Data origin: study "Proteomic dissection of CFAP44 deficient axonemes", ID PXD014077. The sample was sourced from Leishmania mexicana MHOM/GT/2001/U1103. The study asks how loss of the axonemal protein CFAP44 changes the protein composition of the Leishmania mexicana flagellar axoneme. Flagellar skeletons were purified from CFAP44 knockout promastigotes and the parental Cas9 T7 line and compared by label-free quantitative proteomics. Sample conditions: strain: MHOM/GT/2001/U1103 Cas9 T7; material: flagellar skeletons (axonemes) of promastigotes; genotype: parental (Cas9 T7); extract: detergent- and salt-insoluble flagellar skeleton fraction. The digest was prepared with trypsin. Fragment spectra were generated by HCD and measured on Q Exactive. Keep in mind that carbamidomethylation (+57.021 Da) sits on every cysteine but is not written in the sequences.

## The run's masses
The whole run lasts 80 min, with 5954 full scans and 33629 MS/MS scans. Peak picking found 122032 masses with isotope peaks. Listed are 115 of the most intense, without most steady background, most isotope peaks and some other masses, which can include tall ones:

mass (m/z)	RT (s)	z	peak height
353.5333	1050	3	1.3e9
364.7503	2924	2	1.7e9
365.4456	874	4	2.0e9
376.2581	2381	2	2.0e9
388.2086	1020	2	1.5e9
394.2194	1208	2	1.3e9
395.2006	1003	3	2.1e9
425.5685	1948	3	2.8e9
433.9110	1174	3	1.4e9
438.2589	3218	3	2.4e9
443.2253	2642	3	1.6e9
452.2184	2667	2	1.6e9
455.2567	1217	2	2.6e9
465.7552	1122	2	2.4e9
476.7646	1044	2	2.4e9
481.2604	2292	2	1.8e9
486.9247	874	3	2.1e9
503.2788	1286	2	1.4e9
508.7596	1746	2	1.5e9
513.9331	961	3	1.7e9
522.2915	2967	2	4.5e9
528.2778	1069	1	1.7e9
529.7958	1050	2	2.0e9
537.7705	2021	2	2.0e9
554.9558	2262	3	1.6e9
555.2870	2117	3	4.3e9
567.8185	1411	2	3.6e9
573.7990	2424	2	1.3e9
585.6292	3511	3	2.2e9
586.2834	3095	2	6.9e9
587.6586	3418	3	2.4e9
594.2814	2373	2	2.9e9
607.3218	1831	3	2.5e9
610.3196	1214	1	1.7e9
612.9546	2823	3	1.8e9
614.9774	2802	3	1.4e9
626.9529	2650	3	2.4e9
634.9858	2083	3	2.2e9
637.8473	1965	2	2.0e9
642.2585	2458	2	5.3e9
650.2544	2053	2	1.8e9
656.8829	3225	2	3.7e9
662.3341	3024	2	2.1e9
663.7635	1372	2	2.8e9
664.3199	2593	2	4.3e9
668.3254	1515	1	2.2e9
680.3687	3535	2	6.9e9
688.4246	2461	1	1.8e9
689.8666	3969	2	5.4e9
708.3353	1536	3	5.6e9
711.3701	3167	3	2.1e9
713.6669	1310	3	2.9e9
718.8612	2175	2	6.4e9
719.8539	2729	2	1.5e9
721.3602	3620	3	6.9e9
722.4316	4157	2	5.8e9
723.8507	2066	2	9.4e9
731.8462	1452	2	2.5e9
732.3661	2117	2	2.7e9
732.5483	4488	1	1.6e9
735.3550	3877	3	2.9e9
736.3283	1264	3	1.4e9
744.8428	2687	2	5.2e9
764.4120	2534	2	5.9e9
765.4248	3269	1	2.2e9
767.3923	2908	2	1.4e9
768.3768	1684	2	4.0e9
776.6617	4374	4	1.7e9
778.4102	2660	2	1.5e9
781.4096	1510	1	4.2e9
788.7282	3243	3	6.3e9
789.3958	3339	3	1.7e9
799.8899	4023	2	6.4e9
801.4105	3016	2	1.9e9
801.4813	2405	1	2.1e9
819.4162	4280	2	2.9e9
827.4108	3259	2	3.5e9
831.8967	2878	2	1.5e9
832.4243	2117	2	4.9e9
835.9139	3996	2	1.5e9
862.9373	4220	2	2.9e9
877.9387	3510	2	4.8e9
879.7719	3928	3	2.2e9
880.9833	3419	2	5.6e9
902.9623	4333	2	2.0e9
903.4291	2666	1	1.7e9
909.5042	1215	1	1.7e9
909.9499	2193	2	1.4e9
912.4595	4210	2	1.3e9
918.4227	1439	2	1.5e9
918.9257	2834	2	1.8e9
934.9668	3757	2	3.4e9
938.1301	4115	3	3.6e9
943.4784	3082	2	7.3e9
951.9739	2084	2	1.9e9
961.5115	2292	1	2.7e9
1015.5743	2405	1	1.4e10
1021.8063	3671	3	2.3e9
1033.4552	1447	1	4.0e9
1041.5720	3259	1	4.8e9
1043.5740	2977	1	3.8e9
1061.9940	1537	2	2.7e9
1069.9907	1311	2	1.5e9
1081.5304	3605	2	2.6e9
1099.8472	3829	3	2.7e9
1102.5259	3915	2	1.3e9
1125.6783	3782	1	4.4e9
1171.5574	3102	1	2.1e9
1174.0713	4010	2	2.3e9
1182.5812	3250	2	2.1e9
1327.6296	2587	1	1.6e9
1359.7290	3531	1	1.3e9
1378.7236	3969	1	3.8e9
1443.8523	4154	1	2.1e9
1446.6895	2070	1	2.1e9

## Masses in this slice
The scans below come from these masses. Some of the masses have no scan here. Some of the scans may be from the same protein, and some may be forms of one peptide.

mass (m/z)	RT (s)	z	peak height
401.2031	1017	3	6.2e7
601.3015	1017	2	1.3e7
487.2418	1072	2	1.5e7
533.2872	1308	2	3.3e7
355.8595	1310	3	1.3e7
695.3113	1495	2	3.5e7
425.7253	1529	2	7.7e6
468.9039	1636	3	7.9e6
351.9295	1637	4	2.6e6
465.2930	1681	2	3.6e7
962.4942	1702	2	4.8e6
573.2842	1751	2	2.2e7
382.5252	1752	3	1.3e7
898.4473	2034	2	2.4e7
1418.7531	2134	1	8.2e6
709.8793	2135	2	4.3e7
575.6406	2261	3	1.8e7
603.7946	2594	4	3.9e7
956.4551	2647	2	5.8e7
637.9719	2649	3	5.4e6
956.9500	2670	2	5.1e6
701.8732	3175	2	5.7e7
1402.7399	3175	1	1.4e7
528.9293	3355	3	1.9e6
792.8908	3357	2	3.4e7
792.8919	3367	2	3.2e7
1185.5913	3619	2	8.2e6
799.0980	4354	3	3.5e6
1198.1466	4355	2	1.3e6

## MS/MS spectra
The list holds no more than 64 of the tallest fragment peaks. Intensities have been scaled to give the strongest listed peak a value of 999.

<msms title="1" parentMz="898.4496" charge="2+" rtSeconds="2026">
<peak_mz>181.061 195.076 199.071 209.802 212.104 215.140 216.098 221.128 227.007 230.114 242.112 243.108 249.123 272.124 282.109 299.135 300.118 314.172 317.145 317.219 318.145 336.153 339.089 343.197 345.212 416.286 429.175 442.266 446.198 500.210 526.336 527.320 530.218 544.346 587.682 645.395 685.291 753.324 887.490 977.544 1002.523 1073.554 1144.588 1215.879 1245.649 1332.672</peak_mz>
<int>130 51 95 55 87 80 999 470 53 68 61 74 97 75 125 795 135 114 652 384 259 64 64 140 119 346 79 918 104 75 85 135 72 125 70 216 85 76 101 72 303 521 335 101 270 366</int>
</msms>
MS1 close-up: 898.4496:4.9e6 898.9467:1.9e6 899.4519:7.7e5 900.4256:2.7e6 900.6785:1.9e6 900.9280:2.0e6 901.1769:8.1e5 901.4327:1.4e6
Fragment ions: y3+ = 317.219, y4+ = 416.286, y5+ = 544.346, y6+ = 645.395, y8+ = 887.490, y9+ = 1002.523, y10+ = 1073.554, y11+ = 1144.588, y12+ = 1245.649, y13+ = 1332.672, b2+ = 216.098, b3+ = 317.145, y5-NH3+ = 527.320, b2-NH3+ = 199.071, b3-H2O+ = 299.135, b3-NH3+ = 300.118, b4-H2O+ = 446.198, int. QT-H2O = 212.104, int. TF-CO = 221.128, int. QT = 230.114, int. NQ = 243.108, int. TF = 249.123, int. TFS-H2O = 318.145, int. TFS = 336.153, int. ADNQ = 429.175
Proposed peptides:
* SQTFSTAADNQTQVGIK | 99%
From: Heat shock 70-related protein 1, mitochondrial (LMXM_29_2490, E9B121)

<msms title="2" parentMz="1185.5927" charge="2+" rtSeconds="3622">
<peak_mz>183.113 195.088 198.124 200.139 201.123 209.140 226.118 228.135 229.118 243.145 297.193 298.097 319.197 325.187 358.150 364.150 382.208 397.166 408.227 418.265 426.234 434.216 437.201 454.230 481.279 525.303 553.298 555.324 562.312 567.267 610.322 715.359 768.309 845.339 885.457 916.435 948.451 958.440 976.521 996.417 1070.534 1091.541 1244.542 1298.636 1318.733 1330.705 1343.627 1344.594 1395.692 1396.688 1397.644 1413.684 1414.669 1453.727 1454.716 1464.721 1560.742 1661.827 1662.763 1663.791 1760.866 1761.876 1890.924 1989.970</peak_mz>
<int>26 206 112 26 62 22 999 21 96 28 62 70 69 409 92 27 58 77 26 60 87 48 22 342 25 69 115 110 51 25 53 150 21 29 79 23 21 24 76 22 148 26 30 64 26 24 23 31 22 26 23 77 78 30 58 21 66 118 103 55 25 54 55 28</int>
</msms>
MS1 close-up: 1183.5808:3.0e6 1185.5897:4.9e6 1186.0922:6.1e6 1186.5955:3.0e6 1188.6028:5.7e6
Fragment ions: y3+ = 319.197, y4+ = 418.265, y5+ = 555.324, y6+ = 715.359, y8+ = 885.457, y10+ = 1070.534, y12+ = 1298.636, y13+ = 1413.684, y14+ = 1560.742, y15+ = 1661.827, y16+ = 1760.866, b4+ = 382.208, b5+ = 481.279, b6+ = 610.322, y2-H2O+ = 200.139, y2-NH3+ = 201.123, y13-H2O+ = 1395.692, int. VPQ = 325.187, int. TFD = 364.150, int. CHV = 397.166, int. PQVE = 454.230, int. PQVEV = 553.298, y13-H2O+ M+1 = 1396.688
Proposed peptides:
* GVPQVEVTFDIDANGICHVTAK | 99%
From: Heat shock 70-related protein 1, mitochondrial (LMXM_29_2490, E9B121)

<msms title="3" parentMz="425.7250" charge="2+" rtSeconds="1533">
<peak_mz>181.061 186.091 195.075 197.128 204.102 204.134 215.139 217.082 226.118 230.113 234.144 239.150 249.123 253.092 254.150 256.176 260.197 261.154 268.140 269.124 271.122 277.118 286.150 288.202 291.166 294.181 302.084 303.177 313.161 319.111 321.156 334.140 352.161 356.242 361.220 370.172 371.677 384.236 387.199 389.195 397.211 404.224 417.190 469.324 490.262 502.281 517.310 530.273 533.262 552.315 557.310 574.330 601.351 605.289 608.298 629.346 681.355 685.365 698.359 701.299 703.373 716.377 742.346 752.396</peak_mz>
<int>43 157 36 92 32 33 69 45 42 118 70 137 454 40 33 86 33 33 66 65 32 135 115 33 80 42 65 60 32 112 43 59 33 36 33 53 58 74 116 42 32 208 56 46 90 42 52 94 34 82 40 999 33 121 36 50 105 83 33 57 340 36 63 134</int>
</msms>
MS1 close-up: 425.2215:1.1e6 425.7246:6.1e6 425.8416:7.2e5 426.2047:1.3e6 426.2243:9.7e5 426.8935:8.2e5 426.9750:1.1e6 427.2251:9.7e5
Fragment ions: y2+ = 303.177, y3+ = 404.224, y4+ = 517.310, y5+ = 574.330, y6+ = 703.373, b2+ = 277.118, b3+ = 334.140, y2-NH3+ = 286.150, y3-NH3+ = 387.199, y6-H2O+ = 685.365, a2+ = 249.123, int. IT-H2O = 197.128, int. IT = 215.139, int. TQ = 230.113
Proposed peptides:
* FEGITQR | 99%
From: Heat shock 70-related protein 1, mitochondrial (LMXM_29_2490, E9B121)

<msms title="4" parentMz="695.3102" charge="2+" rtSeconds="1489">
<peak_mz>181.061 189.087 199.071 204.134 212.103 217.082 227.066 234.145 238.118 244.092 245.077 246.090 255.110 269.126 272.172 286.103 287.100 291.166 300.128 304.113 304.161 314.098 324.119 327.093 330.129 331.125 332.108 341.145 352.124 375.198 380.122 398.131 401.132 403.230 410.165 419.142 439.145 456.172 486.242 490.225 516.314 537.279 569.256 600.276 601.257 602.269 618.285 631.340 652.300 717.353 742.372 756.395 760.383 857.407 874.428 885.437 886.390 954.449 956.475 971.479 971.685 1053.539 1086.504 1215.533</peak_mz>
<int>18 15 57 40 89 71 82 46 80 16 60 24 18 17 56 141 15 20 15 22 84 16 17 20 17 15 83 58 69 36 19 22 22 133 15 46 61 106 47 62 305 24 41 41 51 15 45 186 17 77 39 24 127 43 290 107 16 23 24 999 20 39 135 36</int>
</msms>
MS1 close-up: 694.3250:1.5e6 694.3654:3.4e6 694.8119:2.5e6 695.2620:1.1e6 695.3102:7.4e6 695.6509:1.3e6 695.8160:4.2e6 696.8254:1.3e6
Fragment ions: y2+ = 204.134, y4+ = 375.198, y5+ = 490.225, y6+ = 618.285, y7+ = 717.353, b3+ = 244.092, y6-H2O+ = 600.276, y6-NH3+ = 601.257, b3-NH3+ = 227.066, b5-H2O+ = 398.131
Proposed peptides:
* AGN[+0.9840]GDAWVQDGNGK | 85%
From: Heat shock 70-related protein 1, mitochondrial (LMXM_29_2490, E9B121)

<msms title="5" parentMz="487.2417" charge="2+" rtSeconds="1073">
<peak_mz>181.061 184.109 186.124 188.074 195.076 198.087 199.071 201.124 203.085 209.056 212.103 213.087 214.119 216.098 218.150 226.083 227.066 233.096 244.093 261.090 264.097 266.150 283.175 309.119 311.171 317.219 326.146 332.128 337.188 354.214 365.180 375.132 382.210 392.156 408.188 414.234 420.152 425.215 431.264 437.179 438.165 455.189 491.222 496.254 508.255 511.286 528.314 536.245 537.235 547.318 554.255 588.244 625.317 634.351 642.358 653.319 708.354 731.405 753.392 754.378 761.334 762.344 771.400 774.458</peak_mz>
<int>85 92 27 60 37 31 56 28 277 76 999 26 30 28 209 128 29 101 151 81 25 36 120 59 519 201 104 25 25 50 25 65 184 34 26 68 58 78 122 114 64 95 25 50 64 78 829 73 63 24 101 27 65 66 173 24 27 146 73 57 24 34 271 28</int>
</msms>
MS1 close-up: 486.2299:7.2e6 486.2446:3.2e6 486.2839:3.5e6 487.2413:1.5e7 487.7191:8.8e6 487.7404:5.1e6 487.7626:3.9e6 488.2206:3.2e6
Fragment ions: y2+ = 218.150, y3+ = 317.219, y4+ = 431.264, y5+ = 528.314, y6+ = 642.358, y7+ = 771.400, b2+ = 203.085, b3+ = 332.128, y2-NH3+ = 201.124, y4-NH3+ = 414.234, y5-NH3+ = 511.286, y7-H2O+ = 753.392, y7-NH3+ = 754.378, int. PNV = 311.171, int. NPN = 326.146, int. MEN = 375.132, int. PNVA = 382.210, int. NPNV = 425.215, int. ENPN = 455.189
Proposed peptides:
* AMENPNVAK | 99%
From: Heat shock 70-related protein 1, mitochondrial (LMXM_29_2490, E9B121)

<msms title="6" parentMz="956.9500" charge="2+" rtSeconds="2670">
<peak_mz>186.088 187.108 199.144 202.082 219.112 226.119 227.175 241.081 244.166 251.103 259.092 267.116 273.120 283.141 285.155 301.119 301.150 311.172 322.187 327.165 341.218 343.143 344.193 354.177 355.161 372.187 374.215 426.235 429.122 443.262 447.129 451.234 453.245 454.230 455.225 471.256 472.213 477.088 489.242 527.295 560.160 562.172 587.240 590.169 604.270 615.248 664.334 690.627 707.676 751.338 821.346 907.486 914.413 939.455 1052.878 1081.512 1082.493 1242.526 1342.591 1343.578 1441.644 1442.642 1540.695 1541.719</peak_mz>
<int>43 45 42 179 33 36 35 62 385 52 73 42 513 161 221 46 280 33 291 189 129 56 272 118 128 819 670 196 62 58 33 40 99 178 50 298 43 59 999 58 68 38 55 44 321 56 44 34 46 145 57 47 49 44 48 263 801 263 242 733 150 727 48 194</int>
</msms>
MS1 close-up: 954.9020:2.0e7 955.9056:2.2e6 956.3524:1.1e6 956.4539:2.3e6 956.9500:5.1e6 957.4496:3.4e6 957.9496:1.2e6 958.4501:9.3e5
Fragment ions: y3+ = 374.215, y4+ = 489.242, y5+ = 604.270, y6+ = 751.338, y7+ = 914.413, y9+ = 1082.493, y10+ = 1242.526, y11+ = 1343.578, y12+ = 1442.642, y13+ = 1541.719, b2+ = 187.108, b3+ = 301.150, b4+ = 372.187, b5+ = 471.256, y4-NH3+ = 472.213, y5-NH3+ = 587.240, b3-H2O+ = 283.141, b4-H2O+ = 354.177, b4-NH3+ = 355.161, b5-H2O+ = 453.245, b5-NH3+ = 454.230, a4+ = 344.193, a5+ = 443.262, int. NA = 186.088, int. VV = 199.144, int. SN = 202.082, int. SNA = 273.120, int. NAV = 285.155
Proposed peptides:
* VSNAVVTCPAYFN[+0.9840]DAQR | 99%
From: Heat shock 70-related protein 1, mitochondrial (LMXM_29_2490, E9B121)

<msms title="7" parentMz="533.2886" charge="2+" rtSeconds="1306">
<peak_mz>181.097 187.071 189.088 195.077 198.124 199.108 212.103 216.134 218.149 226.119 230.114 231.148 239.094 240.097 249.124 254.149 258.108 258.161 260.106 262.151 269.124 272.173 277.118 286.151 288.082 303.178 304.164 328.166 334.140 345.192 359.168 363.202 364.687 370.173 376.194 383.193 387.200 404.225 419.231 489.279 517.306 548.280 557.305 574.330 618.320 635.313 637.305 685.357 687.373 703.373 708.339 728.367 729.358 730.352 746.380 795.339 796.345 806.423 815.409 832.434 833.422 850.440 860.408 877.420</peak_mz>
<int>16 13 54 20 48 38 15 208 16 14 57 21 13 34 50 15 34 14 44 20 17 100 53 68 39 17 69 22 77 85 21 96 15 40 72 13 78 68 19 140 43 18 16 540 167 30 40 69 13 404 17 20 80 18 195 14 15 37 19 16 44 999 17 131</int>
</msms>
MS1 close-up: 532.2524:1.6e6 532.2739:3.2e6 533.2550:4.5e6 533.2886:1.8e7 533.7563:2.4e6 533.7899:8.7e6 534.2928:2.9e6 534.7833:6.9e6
Compared with scan 3, this peptide measures about 215.13 Da heavier. Recurring here: that scan's y2+, y3+, y4+, y5+ and y6+.
Fragment ions: y2+ = 303.178, y3+ = 404.225, y4+ = 517.306, y5+ = 574.330, y6+ = 703.373, y7+ = 850.440, b2+ = 216.134, b3+ = 363.202, y2-NH3+ = 286.151, y3-NH3+ = 387.200, y5-NH3+ = 557.305, y6-H2O+ = 685.357, y7-H2O+ = 832.434, y7-NH3+ = 833.422, b2-H2O+ = 198.124, b2-NH3+ = 199.108, b3-H2O+ = 345.192, int. EG = 187.071, int. TQ-H2O = 212.103, int. TQ = 230.114, int. FE-CO = 249.124, int. FE = 277.118, int. FEG = 334.140
Proposed peptides:
* SKFEGITQR | 99%
From: Heat shock 70-related protein 1, mitochondrial (LMXM_29_2490, E9B121)
Another precursor seems to contribute: STMQELNSR (2+, m/z 533.25): b2+ = 189.088, y2+ = 262.151, y3+ = 376.194, y4+ = 489.279, y5+ = 618.320, y6+ = 746.380, y7+ = 877.420

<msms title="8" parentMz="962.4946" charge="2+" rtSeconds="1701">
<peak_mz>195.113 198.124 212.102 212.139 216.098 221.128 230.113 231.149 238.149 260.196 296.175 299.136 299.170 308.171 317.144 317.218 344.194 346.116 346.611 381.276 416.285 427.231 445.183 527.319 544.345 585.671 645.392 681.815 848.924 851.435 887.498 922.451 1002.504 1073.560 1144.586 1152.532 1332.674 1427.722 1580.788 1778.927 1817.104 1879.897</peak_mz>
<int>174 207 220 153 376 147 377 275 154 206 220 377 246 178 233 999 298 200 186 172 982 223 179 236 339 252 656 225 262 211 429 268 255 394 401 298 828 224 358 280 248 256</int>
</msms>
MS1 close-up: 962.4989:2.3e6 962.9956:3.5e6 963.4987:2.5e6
Compared with scan 1, the neutral mass is about 128.09 Da heavier. Recurring here: that scan's y4+, y5+, y6+, y8+, y9+, y10+, y11+ and y13+. Shifted by that mass: scan 1's b2+ to 344.194 (b3+ here).
Fragment ions: y2+ = 260.196, y3+ = 317.218, y4+ = 416.285, y5+ = 544.345, y6+ = 645.392, y8+ = 887.498, y9+ = 1002.504, y10+ = 1073.560, y11+ = 1144.586, y13+ = 1332.674, y15+ = 1580.788, b3+ = 344.194, b8+ = 851.435, b9+ = 922.451, y5-NH3+ = 527.319, b2-H2O+ = 198.124, b4-H2O+ = 427.231, b13-H2O++ = 681.815, int. QT-H2O = 212.102, int. SQ = 216.098, int. QT = 230.113, int. SQT-H2O = 299.136, int. SQT = 317.144
Proposed peptides:
* KSQTFSTAADNQTQVGIK | 99%
From: Heat shock 70-related protein 1, mitochondrial (LMXM_29_2490, E9B121)

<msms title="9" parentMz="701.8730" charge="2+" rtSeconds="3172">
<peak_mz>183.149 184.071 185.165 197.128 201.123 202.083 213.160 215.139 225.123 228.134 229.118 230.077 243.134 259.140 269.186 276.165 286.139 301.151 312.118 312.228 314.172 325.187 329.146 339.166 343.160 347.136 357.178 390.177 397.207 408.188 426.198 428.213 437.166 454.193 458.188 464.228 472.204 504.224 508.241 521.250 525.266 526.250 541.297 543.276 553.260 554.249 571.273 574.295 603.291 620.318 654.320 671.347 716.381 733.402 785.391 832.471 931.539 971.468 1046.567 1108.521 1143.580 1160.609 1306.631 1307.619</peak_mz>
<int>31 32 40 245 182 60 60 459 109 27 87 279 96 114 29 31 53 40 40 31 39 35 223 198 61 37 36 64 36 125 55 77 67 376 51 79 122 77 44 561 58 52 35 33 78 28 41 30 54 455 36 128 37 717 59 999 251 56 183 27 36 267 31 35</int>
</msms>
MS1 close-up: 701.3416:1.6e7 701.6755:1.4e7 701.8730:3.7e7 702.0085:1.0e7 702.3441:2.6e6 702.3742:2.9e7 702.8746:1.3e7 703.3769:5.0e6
Fragment ions: y2+ = 276.165, y4+ = 464.228, y5+ = 521.250, y6+ = 620.318, y7+ = 733.402, y8+ = 832.471, y9+ = 931.539, y10+ = 1046.567, y11+ = 1160.609, b2+ = 243.134, b3+ = 357.178, b4+ = 472.204, b5+ = 571.273, y2-NH3+ = 259.140, y3-NH3+ = 390.177, y5-NH3+ = 504.224, y6-NH3+ = 603.291, y7-NH3+ = 716.381, y11-NH3+ = 1143.580, b2-H2O+ = 225.123, b3-H2O+ = 339.166, b4-H2O+ = 454.193, b5-H2O+ = 553.260, b5-NH3+ = 554.249, a2+ = 215.139, a5+ = 543.276, int. VL-CO = 185.165, int. ND-CO = 202.083, int. VL = 213.160, int. IN = 228.134, int. ND = 230.077, int. VVL = 312.228, int. DVV = 314.172, int. NDV = 329.146, int. IND = 343.160, int. GGMT = 347.136, int. NDVV = 428.213
Proposed peptides:
* EINDVVLVGGMTR | 99%
From: Heat shock 70-related protein 1, mitochondrial (LMXM_29_2490, E9B121)
Another precursor seems to contribute: DLGADPLNPTHWNPPSSAGR (3+, m/z 701.35): b2+ = 229.118, b3+ = 286.139, y6+ = 574.295, y7+ = 671.347, y8+ = 785.391, y9+ = 971.468, y10+ = 1108.521, y12+ = 1306.631

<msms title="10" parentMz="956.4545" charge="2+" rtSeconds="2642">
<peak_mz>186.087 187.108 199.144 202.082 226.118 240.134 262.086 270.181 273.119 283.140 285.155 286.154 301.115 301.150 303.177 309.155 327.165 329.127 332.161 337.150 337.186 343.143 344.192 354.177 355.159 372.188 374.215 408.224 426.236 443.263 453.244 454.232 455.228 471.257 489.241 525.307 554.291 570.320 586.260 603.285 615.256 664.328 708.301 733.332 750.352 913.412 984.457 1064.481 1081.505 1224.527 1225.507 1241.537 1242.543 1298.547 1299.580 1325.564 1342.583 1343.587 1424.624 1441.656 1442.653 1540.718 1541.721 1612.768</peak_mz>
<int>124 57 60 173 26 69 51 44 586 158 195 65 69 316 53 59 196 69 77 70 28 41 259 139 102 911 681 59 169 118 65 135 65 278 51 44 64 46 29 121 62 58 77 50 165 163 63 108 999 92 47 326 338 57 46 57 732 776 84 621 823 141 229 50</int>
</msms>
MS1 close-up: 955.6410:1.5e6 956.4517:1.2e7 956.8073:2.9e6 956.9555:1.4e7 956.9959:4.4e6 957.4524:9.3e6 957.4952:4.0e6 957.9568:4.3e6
Compared with scan 6, this peptide measures about 0.99 Da lighter. Shared peaks include that scan's b2+, b3+, b4+, b5+, y3+ and y4+. Moved by the same mass: scan 6's y5+ to 603.285, y6+ to 750.352, y7+ to 913.412, y9+ to 1081.505, y10+ to 1241.537.
Fragment ions: y2+ = 303.177, y3+ = 374.215, y4+ = 489.241, y5+ = 603.285, y6+ = 750.352, y7+ = 913.412, y8+ = 984.457, y9+ = 1081.505, y10+ = 1241.537, y11+ = 1342.583, y12+ = 1441.656, y13+ = 1540.718, b2+ = 187.108, b3+ = 301.150, b4+ = 372.188, b5+ = 471.257, b6+ = 570.320, y2-NH3+ = 286.154, y5-NH3+ = 586.260, y6-NH3+ = 733.332, y9-NH3+ = 1064.481, y11-NH3+ = 1325.564, y12-NH3+ = 1424.624, b3-H2O+ = 283.140, b4-H2O+ = 354.177, b4-NH3+ = 355.159, b5-H2O+ = 453.244, b5-NH3+ = 454.232, a4+ = 344.192, a5+ = 443.263, int. NA = 186.087, int. VV = 199.144, int. SN = 202.082, int. TC = 262.086, int. AVV = 270.181, int. SNA = 273.119, int. NAV = 285.155, int. NDA = 301.115, int. CPA = 329.127, int. PAY = 332.161, int. PAYFND = 708.301, y10+ M+1 = 1242.543, y11+ M+1 = 1343.587, y12+ M+1 = 1442.653, y13+ M+1 = 1541.721
Proposed peptides:
* VSNAVVTCPAYFNDAQR | 99%
From: Heat shock 70-related protein 1, mitochondrial (LMXM_29_2490, E9B121)

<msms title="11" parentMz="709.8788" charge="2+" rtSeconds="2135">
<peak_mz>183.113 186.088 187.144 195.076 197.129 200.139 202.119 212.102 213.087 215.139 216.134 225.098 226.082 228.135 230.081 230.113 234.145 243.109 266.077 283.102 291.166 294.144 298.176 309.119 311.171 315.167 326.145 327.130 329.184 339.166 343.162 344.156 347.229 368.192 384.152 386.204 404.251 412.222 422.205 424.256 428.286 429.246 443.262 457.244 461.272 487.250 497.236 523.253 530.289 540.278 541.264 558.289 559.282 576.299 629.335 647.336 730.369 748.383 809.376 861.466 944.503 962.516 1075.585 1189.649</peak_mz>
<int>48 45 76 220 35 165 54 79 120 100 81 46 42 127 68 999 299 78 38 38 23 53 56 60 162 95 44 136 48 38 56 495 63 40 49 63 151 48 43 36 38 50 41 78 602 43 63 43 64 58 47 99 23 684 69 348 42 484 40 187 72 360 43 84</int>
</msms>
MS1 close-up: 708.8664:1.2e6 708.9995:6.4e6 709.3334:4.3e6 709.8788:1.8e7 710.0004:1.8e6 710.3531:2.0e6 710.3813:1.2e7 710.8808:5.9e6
Fragment ions: y2+ = 234.145, y3+ = 347.229, y4+ = 404.251, y5+ = 461.272, y6+ = 576.299, y7+ = 647.336, y8+ = 748.383, y9+ = 861.466, y10+ = 962.516, y12+ = 1189.649, b2+ = 230.113, b3+ = 344.156, b4+ = 457.244, b5+ = 558.289, y2-H2O+ = 216.134, y5-H2O+ = 443.262, y7-H2O++ = 315.167, y8-H2O+ = 730.369, y10-H2O+ = 944.503, b2-H2O+ = 212.102, b2-NH3+ = 213.087, b3-H2O+ = 326.145, b3-NH3+ = 327.130, b5-H2O+ = 540.278, b5-NH3+ = 541.264, a2+ = 202.119, a4+ = 429.246, int. IT-CO = 187.144, int. IT-H2O = 197.129, int. NI-CO = 200.139, int. IT = 215.139, int. NI = 228.135, int. QN = 243.109, int. NIT-H2O = 311.171, int. NIT = 329.184, int. N[+0.9840]GGL = 343.162
Proposed peptides:
* TQNITITAN[+0.9840]GGLSK | 99%
From: Heat shock 70-related protein 1, mitochondrial (LMXM_29_2490, E9B121)

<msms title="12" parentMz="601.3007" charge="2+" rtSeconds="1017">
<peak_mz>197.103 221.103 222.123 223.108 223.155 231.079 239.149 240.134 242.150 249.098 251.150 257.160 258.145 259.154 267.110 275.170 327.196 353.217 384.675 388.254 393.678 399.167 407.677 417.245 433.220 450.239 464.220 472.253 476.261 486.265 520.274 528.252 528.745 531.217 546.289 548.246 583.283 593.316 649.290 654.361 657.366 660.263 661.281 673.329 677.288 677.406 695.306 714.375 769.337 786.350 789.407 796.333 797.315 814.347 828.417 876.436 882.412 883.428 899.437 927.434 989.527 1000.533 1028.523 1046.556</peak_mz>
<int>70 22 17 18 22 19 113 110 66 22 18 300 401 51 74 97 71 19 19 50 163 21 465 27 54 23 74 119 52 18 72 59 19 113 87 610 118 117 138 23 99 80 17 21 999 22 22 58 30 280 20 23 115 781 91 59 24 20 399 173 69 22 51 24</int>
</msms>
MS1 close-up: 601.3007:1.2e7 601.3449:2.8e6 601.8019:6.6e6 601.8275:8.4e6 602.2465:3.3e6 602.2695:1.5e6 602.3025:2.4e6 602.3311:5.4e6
Fragment ions: y2+ = 275.170, y3+ = 388.254, y5+ = 654.361, b3+ = 433.220, b4+ = 548.246, b5+ = 677.288, b6+ = 814.347, b6++ = 407.677, b7+ = 927.434, b7++ = 464.220, b8++ = 528.252, y2-H2O+ = 257.160, y2-NH3+ = 258.145, b4-NH3+ = 531.217, b5-NH3+ = 660.263, b6-H2O+ = 796.333, b6-NH3+ = 797.315, b6-NH3++ = 399.167, a5+ = 649.290, a6+ = 786.350, a7+ = 899.437, int. HI-CO = 223.155, int. IQ = 242.150, int. EH-H2O = 249.098, int. HI = 251.150, int. EH = 267.110
Proposed peptides:
* RFEDEHIQK | 99%
From: Heat shock 70-related protein 1, mitochondrial (LMXM_29_2490, E9B121)
Another precursor seems to contribute: GRLSKDEIER (2+, m/z 601.83): y3+ = 417.245, y4+ = 546.289, b6+ = 657.366, y6+ = 789.407, y7+ = 876.436, y8+ = 989.527

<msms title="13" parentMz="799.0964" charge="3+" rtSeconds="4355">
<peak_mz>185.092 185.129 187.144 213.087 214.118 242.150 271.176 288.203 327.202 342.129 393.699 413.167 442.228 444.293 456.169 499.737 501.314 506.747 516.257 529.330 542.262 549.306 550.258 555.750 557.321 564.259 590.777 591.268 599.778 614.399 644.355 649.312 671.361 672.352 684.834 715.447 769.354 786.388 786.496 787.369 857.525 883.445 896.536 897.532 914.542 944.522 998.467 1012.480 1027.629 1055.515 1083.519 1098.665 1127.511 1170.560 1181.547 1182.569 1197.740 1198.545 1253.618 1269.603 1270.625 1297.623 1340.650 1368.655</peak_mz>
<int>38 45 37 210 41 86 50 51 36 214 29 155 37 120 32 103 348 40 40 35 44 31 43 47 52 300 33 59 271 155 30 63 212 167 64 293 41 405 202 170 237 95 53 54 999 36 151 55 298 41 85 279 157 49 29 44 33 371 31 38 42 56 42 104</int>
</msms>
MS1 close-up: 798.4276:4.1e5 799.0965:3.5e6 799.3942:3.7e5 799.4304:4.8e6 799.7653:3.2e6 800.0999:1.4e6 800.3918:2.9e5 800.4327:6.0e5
Fragment ions: y2+ = 288.203, y4+ = 444.293, y5+ = 501.314, y6+ = 614.399, y7+ = 715.447, y9+ = 857.525, y10+ = 914.542, y11+ = 1027.629, y12+ = 1098.665, y13+ = 1197.740, b2+ = 213.087, b4+ = 516.257, b6+ = 672.352, b7+ = 786.388, b7++ = 393.699, b8+ = 883.445, b8++ = 442.228, b9+ = 998.467, b9++ = 499.737, b10+ = 1127.511, b10++ = 564.259, b11+ = 1198.545, b11++ = 599.778, b12+ = 1297.623, b12++ = 649.312, b13+ = 1368.655, b13++ = 684.834, y2-NH3+ = 271.176, y10-H2O+ = 896.536, b10-NH3++ = 555.750, b11-H2O++ = 590.777, b11-NH3++ = 591.268, a2+ = 185.092, a6+ = 644.355, a11+ = 1170.560, int. AL = 185.129, int. VN = 214.118, int. AVA = 242.150, int. LGGV = 327.202, int. PDE = 342.129, int. PDEA = 413.167, int. NPDE = 456.169, int. PFRGV = 557.321, int. PFRGVN = 671.361, y10-H2O+ M+1 = 897.532
Proposed peptides:
* DPFRGVNPDEAVALGAATLGGVLR | 99%
From: Heat shock 70-related protein 1, mitochondrial (LMXM_29_2490, E9B121)

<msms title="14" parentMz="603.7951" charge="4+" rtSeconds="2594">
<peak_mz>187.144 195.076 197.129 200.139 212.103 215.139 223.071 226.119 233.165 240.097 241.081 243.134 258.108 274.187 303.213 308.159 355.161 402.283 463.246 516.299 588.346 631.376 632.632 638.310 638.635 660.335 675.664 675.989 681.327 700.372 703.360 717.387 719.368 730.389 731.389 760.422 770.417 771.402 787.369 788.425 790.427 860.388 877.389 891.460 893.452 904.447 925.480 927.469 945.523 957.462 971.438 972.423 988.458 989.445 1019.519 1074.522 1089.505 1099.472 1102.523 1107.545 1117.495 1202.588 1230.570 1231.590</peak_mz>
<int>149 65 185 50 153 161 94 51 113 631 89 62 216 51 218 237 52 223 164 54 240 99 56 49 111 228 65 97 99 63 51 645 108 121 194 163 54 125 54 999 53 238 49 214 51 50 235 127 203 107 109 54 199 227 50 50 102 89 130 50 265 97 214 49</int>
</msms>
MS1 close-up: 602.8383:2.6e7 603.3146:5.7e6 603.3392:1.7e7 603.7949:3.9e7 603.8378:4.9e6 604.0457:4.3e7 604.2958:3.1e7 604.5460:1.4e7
Fragment ions: y3+ = 402.283, y5+ = 588.346, y6+ = 717.387, y7+ = 788.425, y8+ = 925.480, y8++ = 463.246, y16+++ = 638.310, y17+++ = 681.327, b2+ = 258.108, b10+ = 1230.570, y7-H2O+ = 770.417, y7-NH3+ = 771.402, b2-H2O+ = 240.097, b2-NH3+ = 241.081, a10+ = 1202.588, int. IE-CO = 215.139, int. IE = 243.134
Proposed peptides:
* EQIEQMIRDSEQHAEADRVK | 99%
From: Heat shock 70-related protein 1, mitochondrial (LMXM_29_2490, E9B121)

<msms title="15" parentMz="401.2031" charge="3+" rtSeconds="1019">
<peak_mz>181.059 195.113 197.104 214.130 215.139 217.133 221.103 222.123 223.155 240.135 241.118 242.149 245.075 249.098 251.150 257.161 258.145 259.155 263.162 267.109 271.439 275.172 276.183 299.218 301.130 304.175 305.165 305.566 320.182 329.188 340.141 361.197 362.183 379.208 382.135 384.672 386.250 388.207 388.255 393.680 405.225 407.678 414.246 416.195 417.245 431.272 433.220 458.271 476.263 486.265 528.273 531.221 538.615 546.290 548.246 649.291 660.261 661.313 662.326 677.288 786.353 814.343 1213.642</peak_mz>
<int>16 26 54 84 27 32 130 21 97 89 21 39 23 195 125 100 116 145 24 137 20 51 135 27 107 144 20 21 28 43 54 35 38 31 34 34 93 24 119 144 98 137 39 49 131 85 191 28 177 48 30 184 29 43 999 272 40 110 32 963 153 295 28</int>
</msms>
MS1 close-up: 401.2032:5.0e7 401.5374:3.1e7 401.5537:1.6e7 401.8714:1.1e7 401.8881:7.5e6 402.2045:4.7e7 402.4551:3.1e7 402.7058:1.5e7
The same neutral mass as scan 12, at another charge and at about the same time. The peaks in common include that scan's b3+, b4+, b5+, b6+, b6++, y2+ and y3+.
Fragment ions: y2+ = 275.172, y3+ = 388.255, y4++ = 263.162, b2+ = 304.175, b3+ = 433.220, b4+ = 548.246, b5+ = 677.288, b6+ = 814.343, b6++ = 407.678, y2-H2O+ = 257.161, y2-NH3+ = 258.145, b3-NH3+ = 416.195, b4-NH3+ = 531.221, b5-NH3+ = 660.261, a2+ = 276.183, a3+ = 405.225, a5+ = 649.291, a6+ = 786.353, int. HI-CO = 223.155, int. IQ = 242.149, int. ED = 245.075, int. EH-H2O = 249.098, int. HI = 251.150, int. EH = 267.109, int. HIQ = 379.208, int. DEH = 382.135
Proposed peptides:
* RFEDEHIQK | 99%
From: Heat shock 70-related protein 1, mitochondrial (LMXM_29_2490, E9B121)
Another precursor seems to contribute: GRLSKDEIER (3+, m/z 401.55): b2+ = 214.130, b4+ = 414.246, y3+ = 417.245, y4+ = 546.290, y5+ = 661.313

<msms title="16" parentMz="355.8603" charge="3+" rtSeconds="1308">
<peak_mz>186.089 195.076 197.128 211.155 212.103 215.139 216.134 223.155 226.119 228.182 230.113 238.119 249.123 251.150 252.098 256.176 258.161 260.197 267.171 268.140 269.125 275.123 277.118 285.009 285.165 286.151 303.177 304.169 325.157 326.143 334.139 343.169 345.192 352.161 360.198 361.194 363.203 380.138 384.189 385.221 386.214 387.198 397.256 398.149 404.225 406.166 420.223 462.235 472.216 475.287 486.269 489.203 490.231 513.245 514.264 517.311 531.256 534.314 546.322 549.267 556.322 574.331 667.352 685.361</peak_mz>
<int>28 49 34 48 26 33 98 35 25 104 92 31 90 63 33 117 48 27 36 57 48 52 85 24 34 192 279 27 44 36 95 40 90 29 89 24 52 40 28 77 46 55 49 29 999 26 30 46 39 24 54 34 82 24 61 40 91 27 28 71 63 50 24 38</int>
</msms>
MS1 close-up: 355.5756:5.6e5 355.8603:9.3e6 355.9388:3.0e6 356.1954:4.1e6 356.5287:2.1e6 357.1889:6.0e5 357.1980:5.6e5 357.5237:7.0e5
Same neutral mass as scan 7, in a different charge state and at about the same time. Shared peaks include scan 7's b2+, b3+, y2+, y3+, y4+ and y5+.
Fragment ions: y2+ = 303.177, y3+ = 404.225, y4+ = 517.311, y5+ = 574.331, b2+ = 216.134, b3+ = 363.203, b5+ = 549.267, y2-H2O+ = 285.165, y2-NH3+ = 286.151, y3-H2O+ = 386.214, y3-NH3+ = 387.198, y5-H2O+ = 556.322, y6-H2O+ = 685.361, b3-H2O+ = 345.192, b5-H2O+ = 531.256, int. IT-H2O = 197.128, int. TQ-H2O = 212.103, int. IT = 215.139, int. TQ = 230.113, int. FE-CO = 249.123, int. FE = 277.118, int. FEG = 334.139, int. KFEG = 462.235
Proposed peptides:
* SKFEGITQR | 99%
From: Heat shock 70-related protein 1, mitochondrial (LMXM_29_2490, E9B121)

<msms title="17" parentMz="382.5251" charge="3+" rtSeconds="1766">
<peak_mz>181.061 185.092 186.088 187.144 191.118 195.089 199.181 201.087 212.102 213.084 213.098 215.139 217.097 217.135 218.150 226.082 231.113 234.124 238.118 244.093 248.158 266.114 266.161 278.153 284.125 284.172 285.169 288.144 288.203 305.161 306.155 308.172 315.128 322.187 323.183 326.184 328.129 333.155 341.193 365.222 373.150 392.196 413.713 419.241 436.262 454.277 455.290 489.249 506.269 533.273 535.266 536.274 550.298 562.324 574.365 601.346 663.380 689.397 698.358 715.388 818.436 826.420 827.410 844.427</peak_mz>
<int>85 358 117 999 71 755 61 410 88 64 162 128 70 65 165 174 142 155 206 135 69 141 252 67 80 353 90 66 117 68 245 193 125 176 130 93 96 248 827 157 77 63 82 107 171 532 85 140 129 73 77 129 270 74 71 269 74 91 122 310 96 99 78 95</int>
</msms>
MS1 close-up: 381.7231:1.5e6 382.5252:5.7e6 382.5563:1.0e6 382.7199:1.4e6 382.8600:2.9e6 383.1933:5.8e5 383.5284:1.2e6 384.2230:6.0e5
Fragment ions: y2+ = 284.172, y3+ = 341.193, y4+ = 454.277, y5+ = 601.346, y6+ = 715.388, y7+ = 844.427, y2-H2O+ = 266.161, y3-H2O+ = 323.183, y6-NH3+ = 698.358, y7-H2O+ = 826.420, y7-NH3+ = 827.410, y7-H2O++ = 413.713, b2-H2O+ = 213.084, b3-H2O+ = 284.125, int. LGH = 308.172, int. AEN = 315.128
Proposed peptides:
* ETAENFLGHK | 99%
From: Heat shock 70-related protein 1, mitochondrial (LMXM_29_2490, E9B121)

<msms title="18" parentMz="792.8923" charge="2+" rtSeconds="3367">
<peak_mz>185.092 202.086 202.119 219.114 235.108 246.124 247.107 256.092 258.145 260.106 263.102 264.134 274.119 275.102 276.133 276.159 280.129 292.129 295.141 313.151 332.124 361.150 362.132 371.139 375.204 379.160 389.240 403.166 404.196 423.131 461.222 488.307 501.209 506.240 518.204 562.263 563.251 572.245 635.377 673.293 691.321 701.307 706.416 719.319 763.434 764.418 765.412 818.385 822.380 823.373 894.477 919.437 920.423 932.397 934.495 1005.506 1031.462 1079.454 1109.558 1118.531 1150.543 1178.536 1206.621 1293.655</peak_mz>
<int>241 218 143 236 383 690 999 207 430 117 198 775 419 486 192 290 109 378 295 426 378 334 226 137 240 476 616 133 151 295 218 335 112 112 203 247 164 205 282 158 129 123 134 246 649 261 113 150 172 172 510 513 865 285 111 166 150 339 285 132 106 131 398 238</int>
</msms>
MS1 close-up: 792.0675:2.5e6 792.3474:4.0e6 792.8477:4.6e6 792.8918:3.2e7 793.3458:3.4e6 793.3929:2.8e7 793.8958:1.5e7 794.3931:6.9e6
Fragment ions: y2+ = 276.159, y3+ = 389.240, y4+ = 488.307, y5+ = 635.377, y6+ = 706.416, y7+ = 763.434, y8+ = 894.477, y10+ = 1109.558, y11+ = 1206.621, y12+ = 1293.655, b2+ = 292.129, b3+ = 379.160, b5+ = 563.251, y2-H2O+ = 258.145, y9-NH3+ = 1005.506, b2-H2O+ = 274.119, b2-NH3+ = 275.102, b3-H2O+ = 361.150, b3-NH3+ = 362.132, b6-H2O+ = 673.293, b9-H2O+ = 932.397, b10-H2O+ = 1079.454, b11-H2O+ = 1178.536, a2+ = 264.134, int. SP = 185.092, int. AF = 219.114, int. QM = 260.106, int. GAF = 276.133, int. PSQ-H2O = 295.141, int. PSQ = 313.151, int. GAFV = 375.204
Proposed peptides:
* QYSPSQMGAFVLEK | 99%
From: Heat shock 70-related protein 1, mitochondrial (LMXM_29_2490, E9B121)

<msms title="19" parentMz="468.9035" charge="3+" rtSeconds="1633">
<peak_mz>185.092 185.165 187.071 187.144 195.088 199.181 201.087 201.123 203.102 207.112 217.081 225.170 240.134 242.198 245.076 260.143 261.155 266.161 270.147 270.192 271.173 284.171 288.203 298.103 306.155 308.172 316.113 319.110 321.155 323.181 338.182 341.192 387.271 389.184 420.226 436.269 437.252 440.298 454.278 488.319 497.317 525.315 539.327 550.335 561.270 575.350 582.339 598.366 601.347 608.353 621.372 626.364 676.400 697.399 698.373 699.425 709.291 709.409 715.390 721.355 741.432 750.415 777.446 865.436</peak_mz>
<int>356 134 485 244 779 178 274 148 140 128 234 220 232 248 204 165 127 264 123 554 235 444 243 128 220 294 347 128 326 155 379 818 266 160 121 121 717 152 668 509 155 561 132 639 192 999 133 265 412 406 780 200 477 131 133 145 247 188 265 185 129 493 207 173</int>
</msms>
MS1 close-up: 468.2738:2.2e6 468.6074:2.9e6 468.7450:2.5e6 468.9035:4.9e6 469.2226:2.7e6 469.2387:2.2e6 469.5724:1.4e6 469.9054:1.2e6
Against scan 17, the neutral mass is about 259.14 Da heavier. Shared peaks include scan 17's y2+, y3+, y4+, y5+ and y6+.
Fragment ions: y2+ = 284.171, y3+ = 341.192, y4+ = 454.278, y5+ = 601.347, y6+ = 715.390, b2+ = 260.143, b3+ = 389.184, b5+ = 561.270, y2-H2O+ = 266.161, y3-H2O+ = 323.181, y4-H2O+ = 436.269, y4-NH3+ = 437.252, int. LGH = 308.172
Proposed peptides:
* MKETAENFLGHK | 99%
From: Heat shock 70-related protein 1, mitochondrial (LMXM_29_2490, E9B121)
Another precursor seems to contribute: RIPTGTTTSTVIR (3+, m/z 468.27): b2+ = 270.192, y2+ = 288.203, y3+ = 387.271, y4+ = 488.319, b5+ = 525.315, y5+ = 575.350, b6+ = 626.364, y6+ = 676.400, y7+ = 777.446

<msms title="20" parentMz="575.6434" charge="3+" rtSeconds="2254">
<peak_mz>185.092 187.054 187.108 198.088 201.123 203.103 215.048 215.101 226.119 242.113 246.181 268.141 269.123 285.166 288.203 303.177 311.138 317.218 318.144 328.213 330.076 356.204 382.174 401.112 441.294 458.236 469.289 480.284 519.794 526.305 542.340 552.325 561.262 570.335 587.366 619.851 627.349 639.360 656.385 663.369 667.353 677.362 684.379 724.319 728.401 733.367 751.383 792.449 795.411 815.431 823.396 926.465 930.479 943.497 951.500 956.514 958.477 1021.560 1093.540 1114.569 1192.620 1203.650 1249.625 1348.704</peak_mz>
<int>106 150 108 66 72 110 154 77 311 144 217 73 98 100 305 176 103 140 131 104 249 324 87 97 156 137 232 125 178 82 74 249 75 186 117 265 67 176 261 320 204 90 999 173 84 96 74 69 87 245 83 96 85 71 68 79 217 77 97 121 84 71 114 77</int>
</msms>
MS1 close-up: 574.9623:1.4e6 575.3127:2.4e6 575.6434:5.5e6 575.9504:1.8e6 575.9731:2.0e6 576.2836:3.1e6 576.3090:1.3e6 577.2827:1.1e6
Fragment ions: y2+ = 246.181, y3+ = 317.218, y4+ = 480.284, y5+ = 627.349, y6+ = 728.401, y7+ = 815.431, y8+ = 943.497, b2+ = 285.166, b3+ = 356.204, b4+ = 469.289, b5+ = 570.335, b6+ = 684.379, y8-NH3+ = 926.465, b2-NH3+ = 268.141, b5-H2O+ = 552.325, b6-NH3+ = 667.353, a3+ = 328.213, a4+ = 441.294, a5+ = 542.340, a6+ = 656.385, int. FYA = 382.174
Proposed peptides:
* RQAITNPQSTFYAVK selected as M+1 | 99%
From: Heat shock 70-related protein 1, mitochondrial (LMXM_29_2490, E9B121)

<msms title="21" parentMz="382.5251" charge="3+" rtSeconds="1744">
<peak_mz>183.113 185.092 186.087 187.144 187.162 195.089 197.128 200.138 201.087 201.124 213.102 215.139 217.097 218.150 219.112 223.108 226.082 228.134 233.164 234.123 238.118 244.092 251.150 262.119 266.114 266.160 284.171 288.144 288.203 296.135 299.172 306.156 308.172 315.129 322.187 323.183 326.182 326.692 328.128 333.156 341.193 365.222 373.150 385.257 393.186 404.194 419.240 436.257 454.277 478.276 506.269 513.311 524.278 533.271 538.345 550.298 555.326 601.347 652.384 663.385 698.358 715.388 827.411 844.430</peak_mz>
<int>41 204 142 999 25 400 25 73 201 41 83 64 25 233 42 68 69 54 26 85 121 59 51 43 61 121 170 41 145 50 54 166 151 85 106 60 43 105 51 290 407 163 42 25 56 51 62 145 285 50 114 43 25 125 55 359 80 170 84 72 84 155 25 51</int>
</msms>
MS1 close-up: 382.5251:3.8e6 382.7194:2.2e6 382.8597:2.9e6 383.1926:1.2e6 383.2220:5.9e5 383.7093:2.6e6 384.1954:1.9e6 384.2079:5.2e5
The same precursor as scan 17 and at about the same time. Shared peaks include scan 17's y2+, y3+, y4+, y5+, y6+ and y7+.
Fragment ions: y2+ = 284.171, y3+ = 341.193, y4+ = 454.277, y5+ = 601.347, y6+ = 715.388, y7+ = 844.430, y2-H2O+ = 266.160, y3-H2O+ = 323.183, y6-NH3+ = 698.358, y7-NH3+ = 827.411
Proposed peptides:
* ETAENFLGHK | 99%
From: Heat shock 70-related protein 1, mitochondrial (LMXM_29_2490, E9B121)

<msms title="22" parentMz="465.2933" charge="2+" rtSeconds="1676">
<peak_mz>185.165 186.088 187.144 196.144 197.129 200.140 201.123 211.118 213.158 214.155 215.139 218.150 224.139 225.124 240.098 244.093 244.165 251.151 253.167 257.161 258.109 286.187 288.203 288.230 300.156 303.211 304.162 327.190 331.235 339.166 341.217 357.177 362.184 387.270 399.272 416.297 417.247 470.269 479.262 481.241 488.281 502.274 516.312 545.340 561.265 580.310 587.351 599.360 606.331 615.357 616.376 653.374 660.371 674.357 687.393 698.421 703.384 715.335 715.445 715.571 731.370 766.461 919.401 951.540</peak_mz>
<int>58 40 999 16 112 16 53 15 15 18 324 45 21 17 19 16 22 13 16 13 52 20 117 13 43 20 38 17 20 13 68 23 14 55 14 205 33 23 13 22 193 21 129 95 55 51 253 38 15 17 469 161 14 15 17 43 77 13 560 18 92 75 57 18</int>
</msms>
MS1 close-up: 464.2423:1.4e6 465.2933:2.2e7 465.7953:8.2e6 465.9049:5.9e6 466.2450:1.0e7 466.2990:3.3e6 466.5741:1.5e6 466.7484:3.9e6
Fragment ions: y2+ = 303.211, y3+ = 416.297, y4+ = 545.340, y5+ = 616.376, y6+ = 715.445, b2+ = 215.139, y2-NH3+ = 286.187, y3-NH3+ = 399.272, y6-NH3+ = 698.421, b2-H2O+ = 197.129, a2+ = 187.144, int. LV-CO = 185.165, int. LV = 213.158, int. VAE = 300.156, int. AELR = 470.269
Proposed peptides:
* TLVAELRK | 99%
From: Heat shock 70-related protein 1, mitochondrial (LMXM_29_2490, E9B121)

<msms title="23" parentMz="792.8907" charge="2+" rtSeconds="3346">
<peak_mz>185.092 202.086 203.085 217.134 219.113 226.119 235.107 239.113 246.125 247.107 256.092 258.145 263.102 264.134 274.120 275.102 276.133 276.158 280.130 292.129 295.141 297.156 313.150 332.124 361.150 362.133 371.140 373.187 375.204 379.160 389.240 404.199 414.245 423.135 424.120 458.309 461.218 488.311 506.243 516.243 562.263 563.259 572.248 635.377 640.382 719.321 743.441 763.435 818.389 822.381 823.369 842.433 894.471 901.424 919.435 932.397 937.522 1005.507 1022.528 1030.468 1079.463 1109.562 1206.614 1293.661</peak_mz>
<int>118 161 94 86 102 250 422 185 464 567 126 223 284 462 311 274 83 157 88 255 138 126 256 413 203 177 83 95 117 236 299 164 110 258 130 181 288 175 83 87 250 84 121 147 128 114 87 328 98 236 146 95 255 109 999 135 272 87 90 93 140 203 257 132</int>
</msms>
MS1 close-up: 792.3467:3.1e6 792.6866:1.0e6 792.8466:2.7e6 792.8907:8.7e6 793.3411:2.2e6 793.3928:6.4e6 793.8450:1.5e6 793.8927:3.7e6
The same precursor as scan 18 and at about the same time. The peaks in common include that scan's y3+, y4+, y5+, y7+, y8+, y10+, y11+ and y12+.
Fragment ions: y2+ = 276.158, y3+ = 389.240, y4+ = 488.311, y5+ = 635.377, y7+ = 763.435, y8+ = 894.471, y9+ = 1022.528, y10+ = 1109.562, y11+ = 1206.614, y12+ = 1293.661, b2+ = 292.129, b3+ = 379.160, y2-H2O+ = 258.145, y9-NH3+ = 1005.507, b2-H2O+ = 274.120, b2-NH3+ = 275.102, b3-H2O+ = 361.150, b3-NH3+ = 362.133, b9-H2O+ = 932.397, b10-H2O+ = 1079.463, a2+ = 264.134, int. GAF = 276.133, int. PSQ-H2O = 295.141, int. PSQ = 313.150, int. GAFV = 375.204, int. PSQMGA = 572.248
Proposed peptides:
* QYSPSQMGAFVLEK | 99%
From: Heat shock 70-related protein 1, mitochondrial (LMXM_29_2490, E9B121)
Another precursor seems to contribute: LRGVVDSDGLDGLLR (2+, m/z 792.94): y4+ = 458.309, b6+ = 640.382, y7+ = 743.441, b8+ = 842.433

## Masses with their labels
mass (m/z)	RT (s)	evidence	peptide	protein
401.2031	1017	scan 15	RFEDEHIQK	Heat shock 70-related protein 1, mitochondrial (E9B121)
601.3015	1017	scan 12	RFEDEHIQK	Heat shock 70-related protein 1, mitochondrial (E9B121)
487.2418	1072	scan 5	AMENPNVAK	Heat shock 70-related protein 1, mitochondrial (E9B121)
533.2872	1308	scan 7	SKFEGITQR	Heat shock 70-related protein 1, mitochondrial (E9B121)
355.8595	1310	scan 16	SKFEGITQR	Heat shock 70-related protein 1, mitochondrial (E9B121)
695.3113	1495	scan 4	AGN[+0.9840]GDAWVQDGNGK	Heat shock 70-related protein 1, mitochondrial (E9B121)
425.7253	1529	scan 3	FEGITQR	Heat shock 70-related protein 1, mitochondrial (E9B121)
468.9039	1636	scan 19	MKETAENFLGHK	Heat shock 70-related protein 1, mitochondrial (E9B121)
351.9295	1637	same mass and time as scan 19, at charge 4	MKETAENFLGHK	Heat shock 70-related protein 1, mitochondrial (E9B121)
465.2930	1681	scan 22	TLVAELRK	Heat shock 70-related protein 1, mitochondrial (E9B121)
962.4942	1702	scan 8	KSQTFSTAADNQTQVGIK	Heat shock 70-related protein 1, mitochondrial (E9B121)
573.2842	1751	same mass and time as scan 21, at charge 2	ETAENFLGHK	Heat shock 70-related protein 1, mitochondrial (E9B121)
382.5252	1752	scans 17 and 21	ETAENFLGHK	Heat shock 70-related protein 1, mitochondrial (E9B121)
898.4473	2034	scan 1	SQTFSTAADNQTQVGIK	Heat shock 70-related protein 1, mitochondrial (E9B121)
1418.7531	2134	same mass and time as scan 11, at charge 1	TQNITITAN[+0.9840]GGLSK	Heat shock 70-related protein 1, mitochondrial (E9B121)
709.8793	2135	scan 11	TQNITITAN[+0.9840]GGLSK	Heat shock 70-related protein 1, mitochondrial (E9B121)
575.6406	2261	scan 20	RQAITNPQSTFYAVK selected as M+1	Heat shock 70-related protein 1, mitochondrial (E9B121)
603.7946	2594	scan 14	EQIEQMIRDSEQHAEADRVK	Heat shock 70-related protein 1, mitochondrial (E9B121)
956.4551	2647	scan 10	VSNAVVTCPAYFNDAQR	Heat shock 70-related protein 1, mitochondrial (E9B121)
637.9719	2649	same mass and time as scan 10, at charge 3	VSNAVVTCPAYFNDAQR	Heat shock 70-related protein 1, mitochondrial (E9B121)
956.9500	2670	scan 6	VSNAVVTCPAYFN[+0.9840]DAQR	Heat shock 70-related protein 1, mitochondrial (E9B121)
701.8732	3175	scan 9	EINDVVLVGGMTR	Heat shock 70-related protein 1, mitochondrial (E9B121)
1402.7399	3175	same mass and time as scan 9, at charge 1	EINDVVLVGGMTR	Heat shock 70-related protein 1, mitochondrial (E9B121)
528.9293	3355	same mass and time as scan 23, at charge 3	QYSPSQMGAFVLEK	Heat shock 70-related protein 1, mitochondrial (E9B121)
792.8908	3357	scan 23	QYSPSQMGAFVLEK	Heat shock 70-related protein 1, mitochondrial (E9B121)
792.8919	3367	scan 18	QYSPSQMGAFVLEK	Heat shock 70-related protein 1, mitochondrial (E9B121)
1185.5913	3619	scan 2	GVPQVEVTFDIDANGICHVTAK	Heat shock 70-related protein 1, mitochondrial (E9B121)
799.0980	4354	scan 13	DPFRGVNPDEAVALGAATLGGVLR	Heat shock 70-related protein 1, mitochondrial (E9B121)
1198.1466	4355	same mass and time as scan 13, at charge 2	DPFRGVNPDEAVALGAATLGGVLR	Heat shock 70-related protein 1, mitochondrial (E9B121)

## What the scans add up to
- Scans 1, 2, 3, 4, 5, 6, 7, 8, 9, 10, 11, 12, 13, 14, 15, 16, 17, 18, 19, 20, 21, 22 and 23: 18 peptides of Heat shock 70-related protein 1, mitochondrial (LMXM_29_2490, E9B121). These scans cover residues 80-94, 100-108, 120-176, 323-331, 353-365, 380-403, 442-459, 488-509, 516-549 and 586-602 of its 666 residues.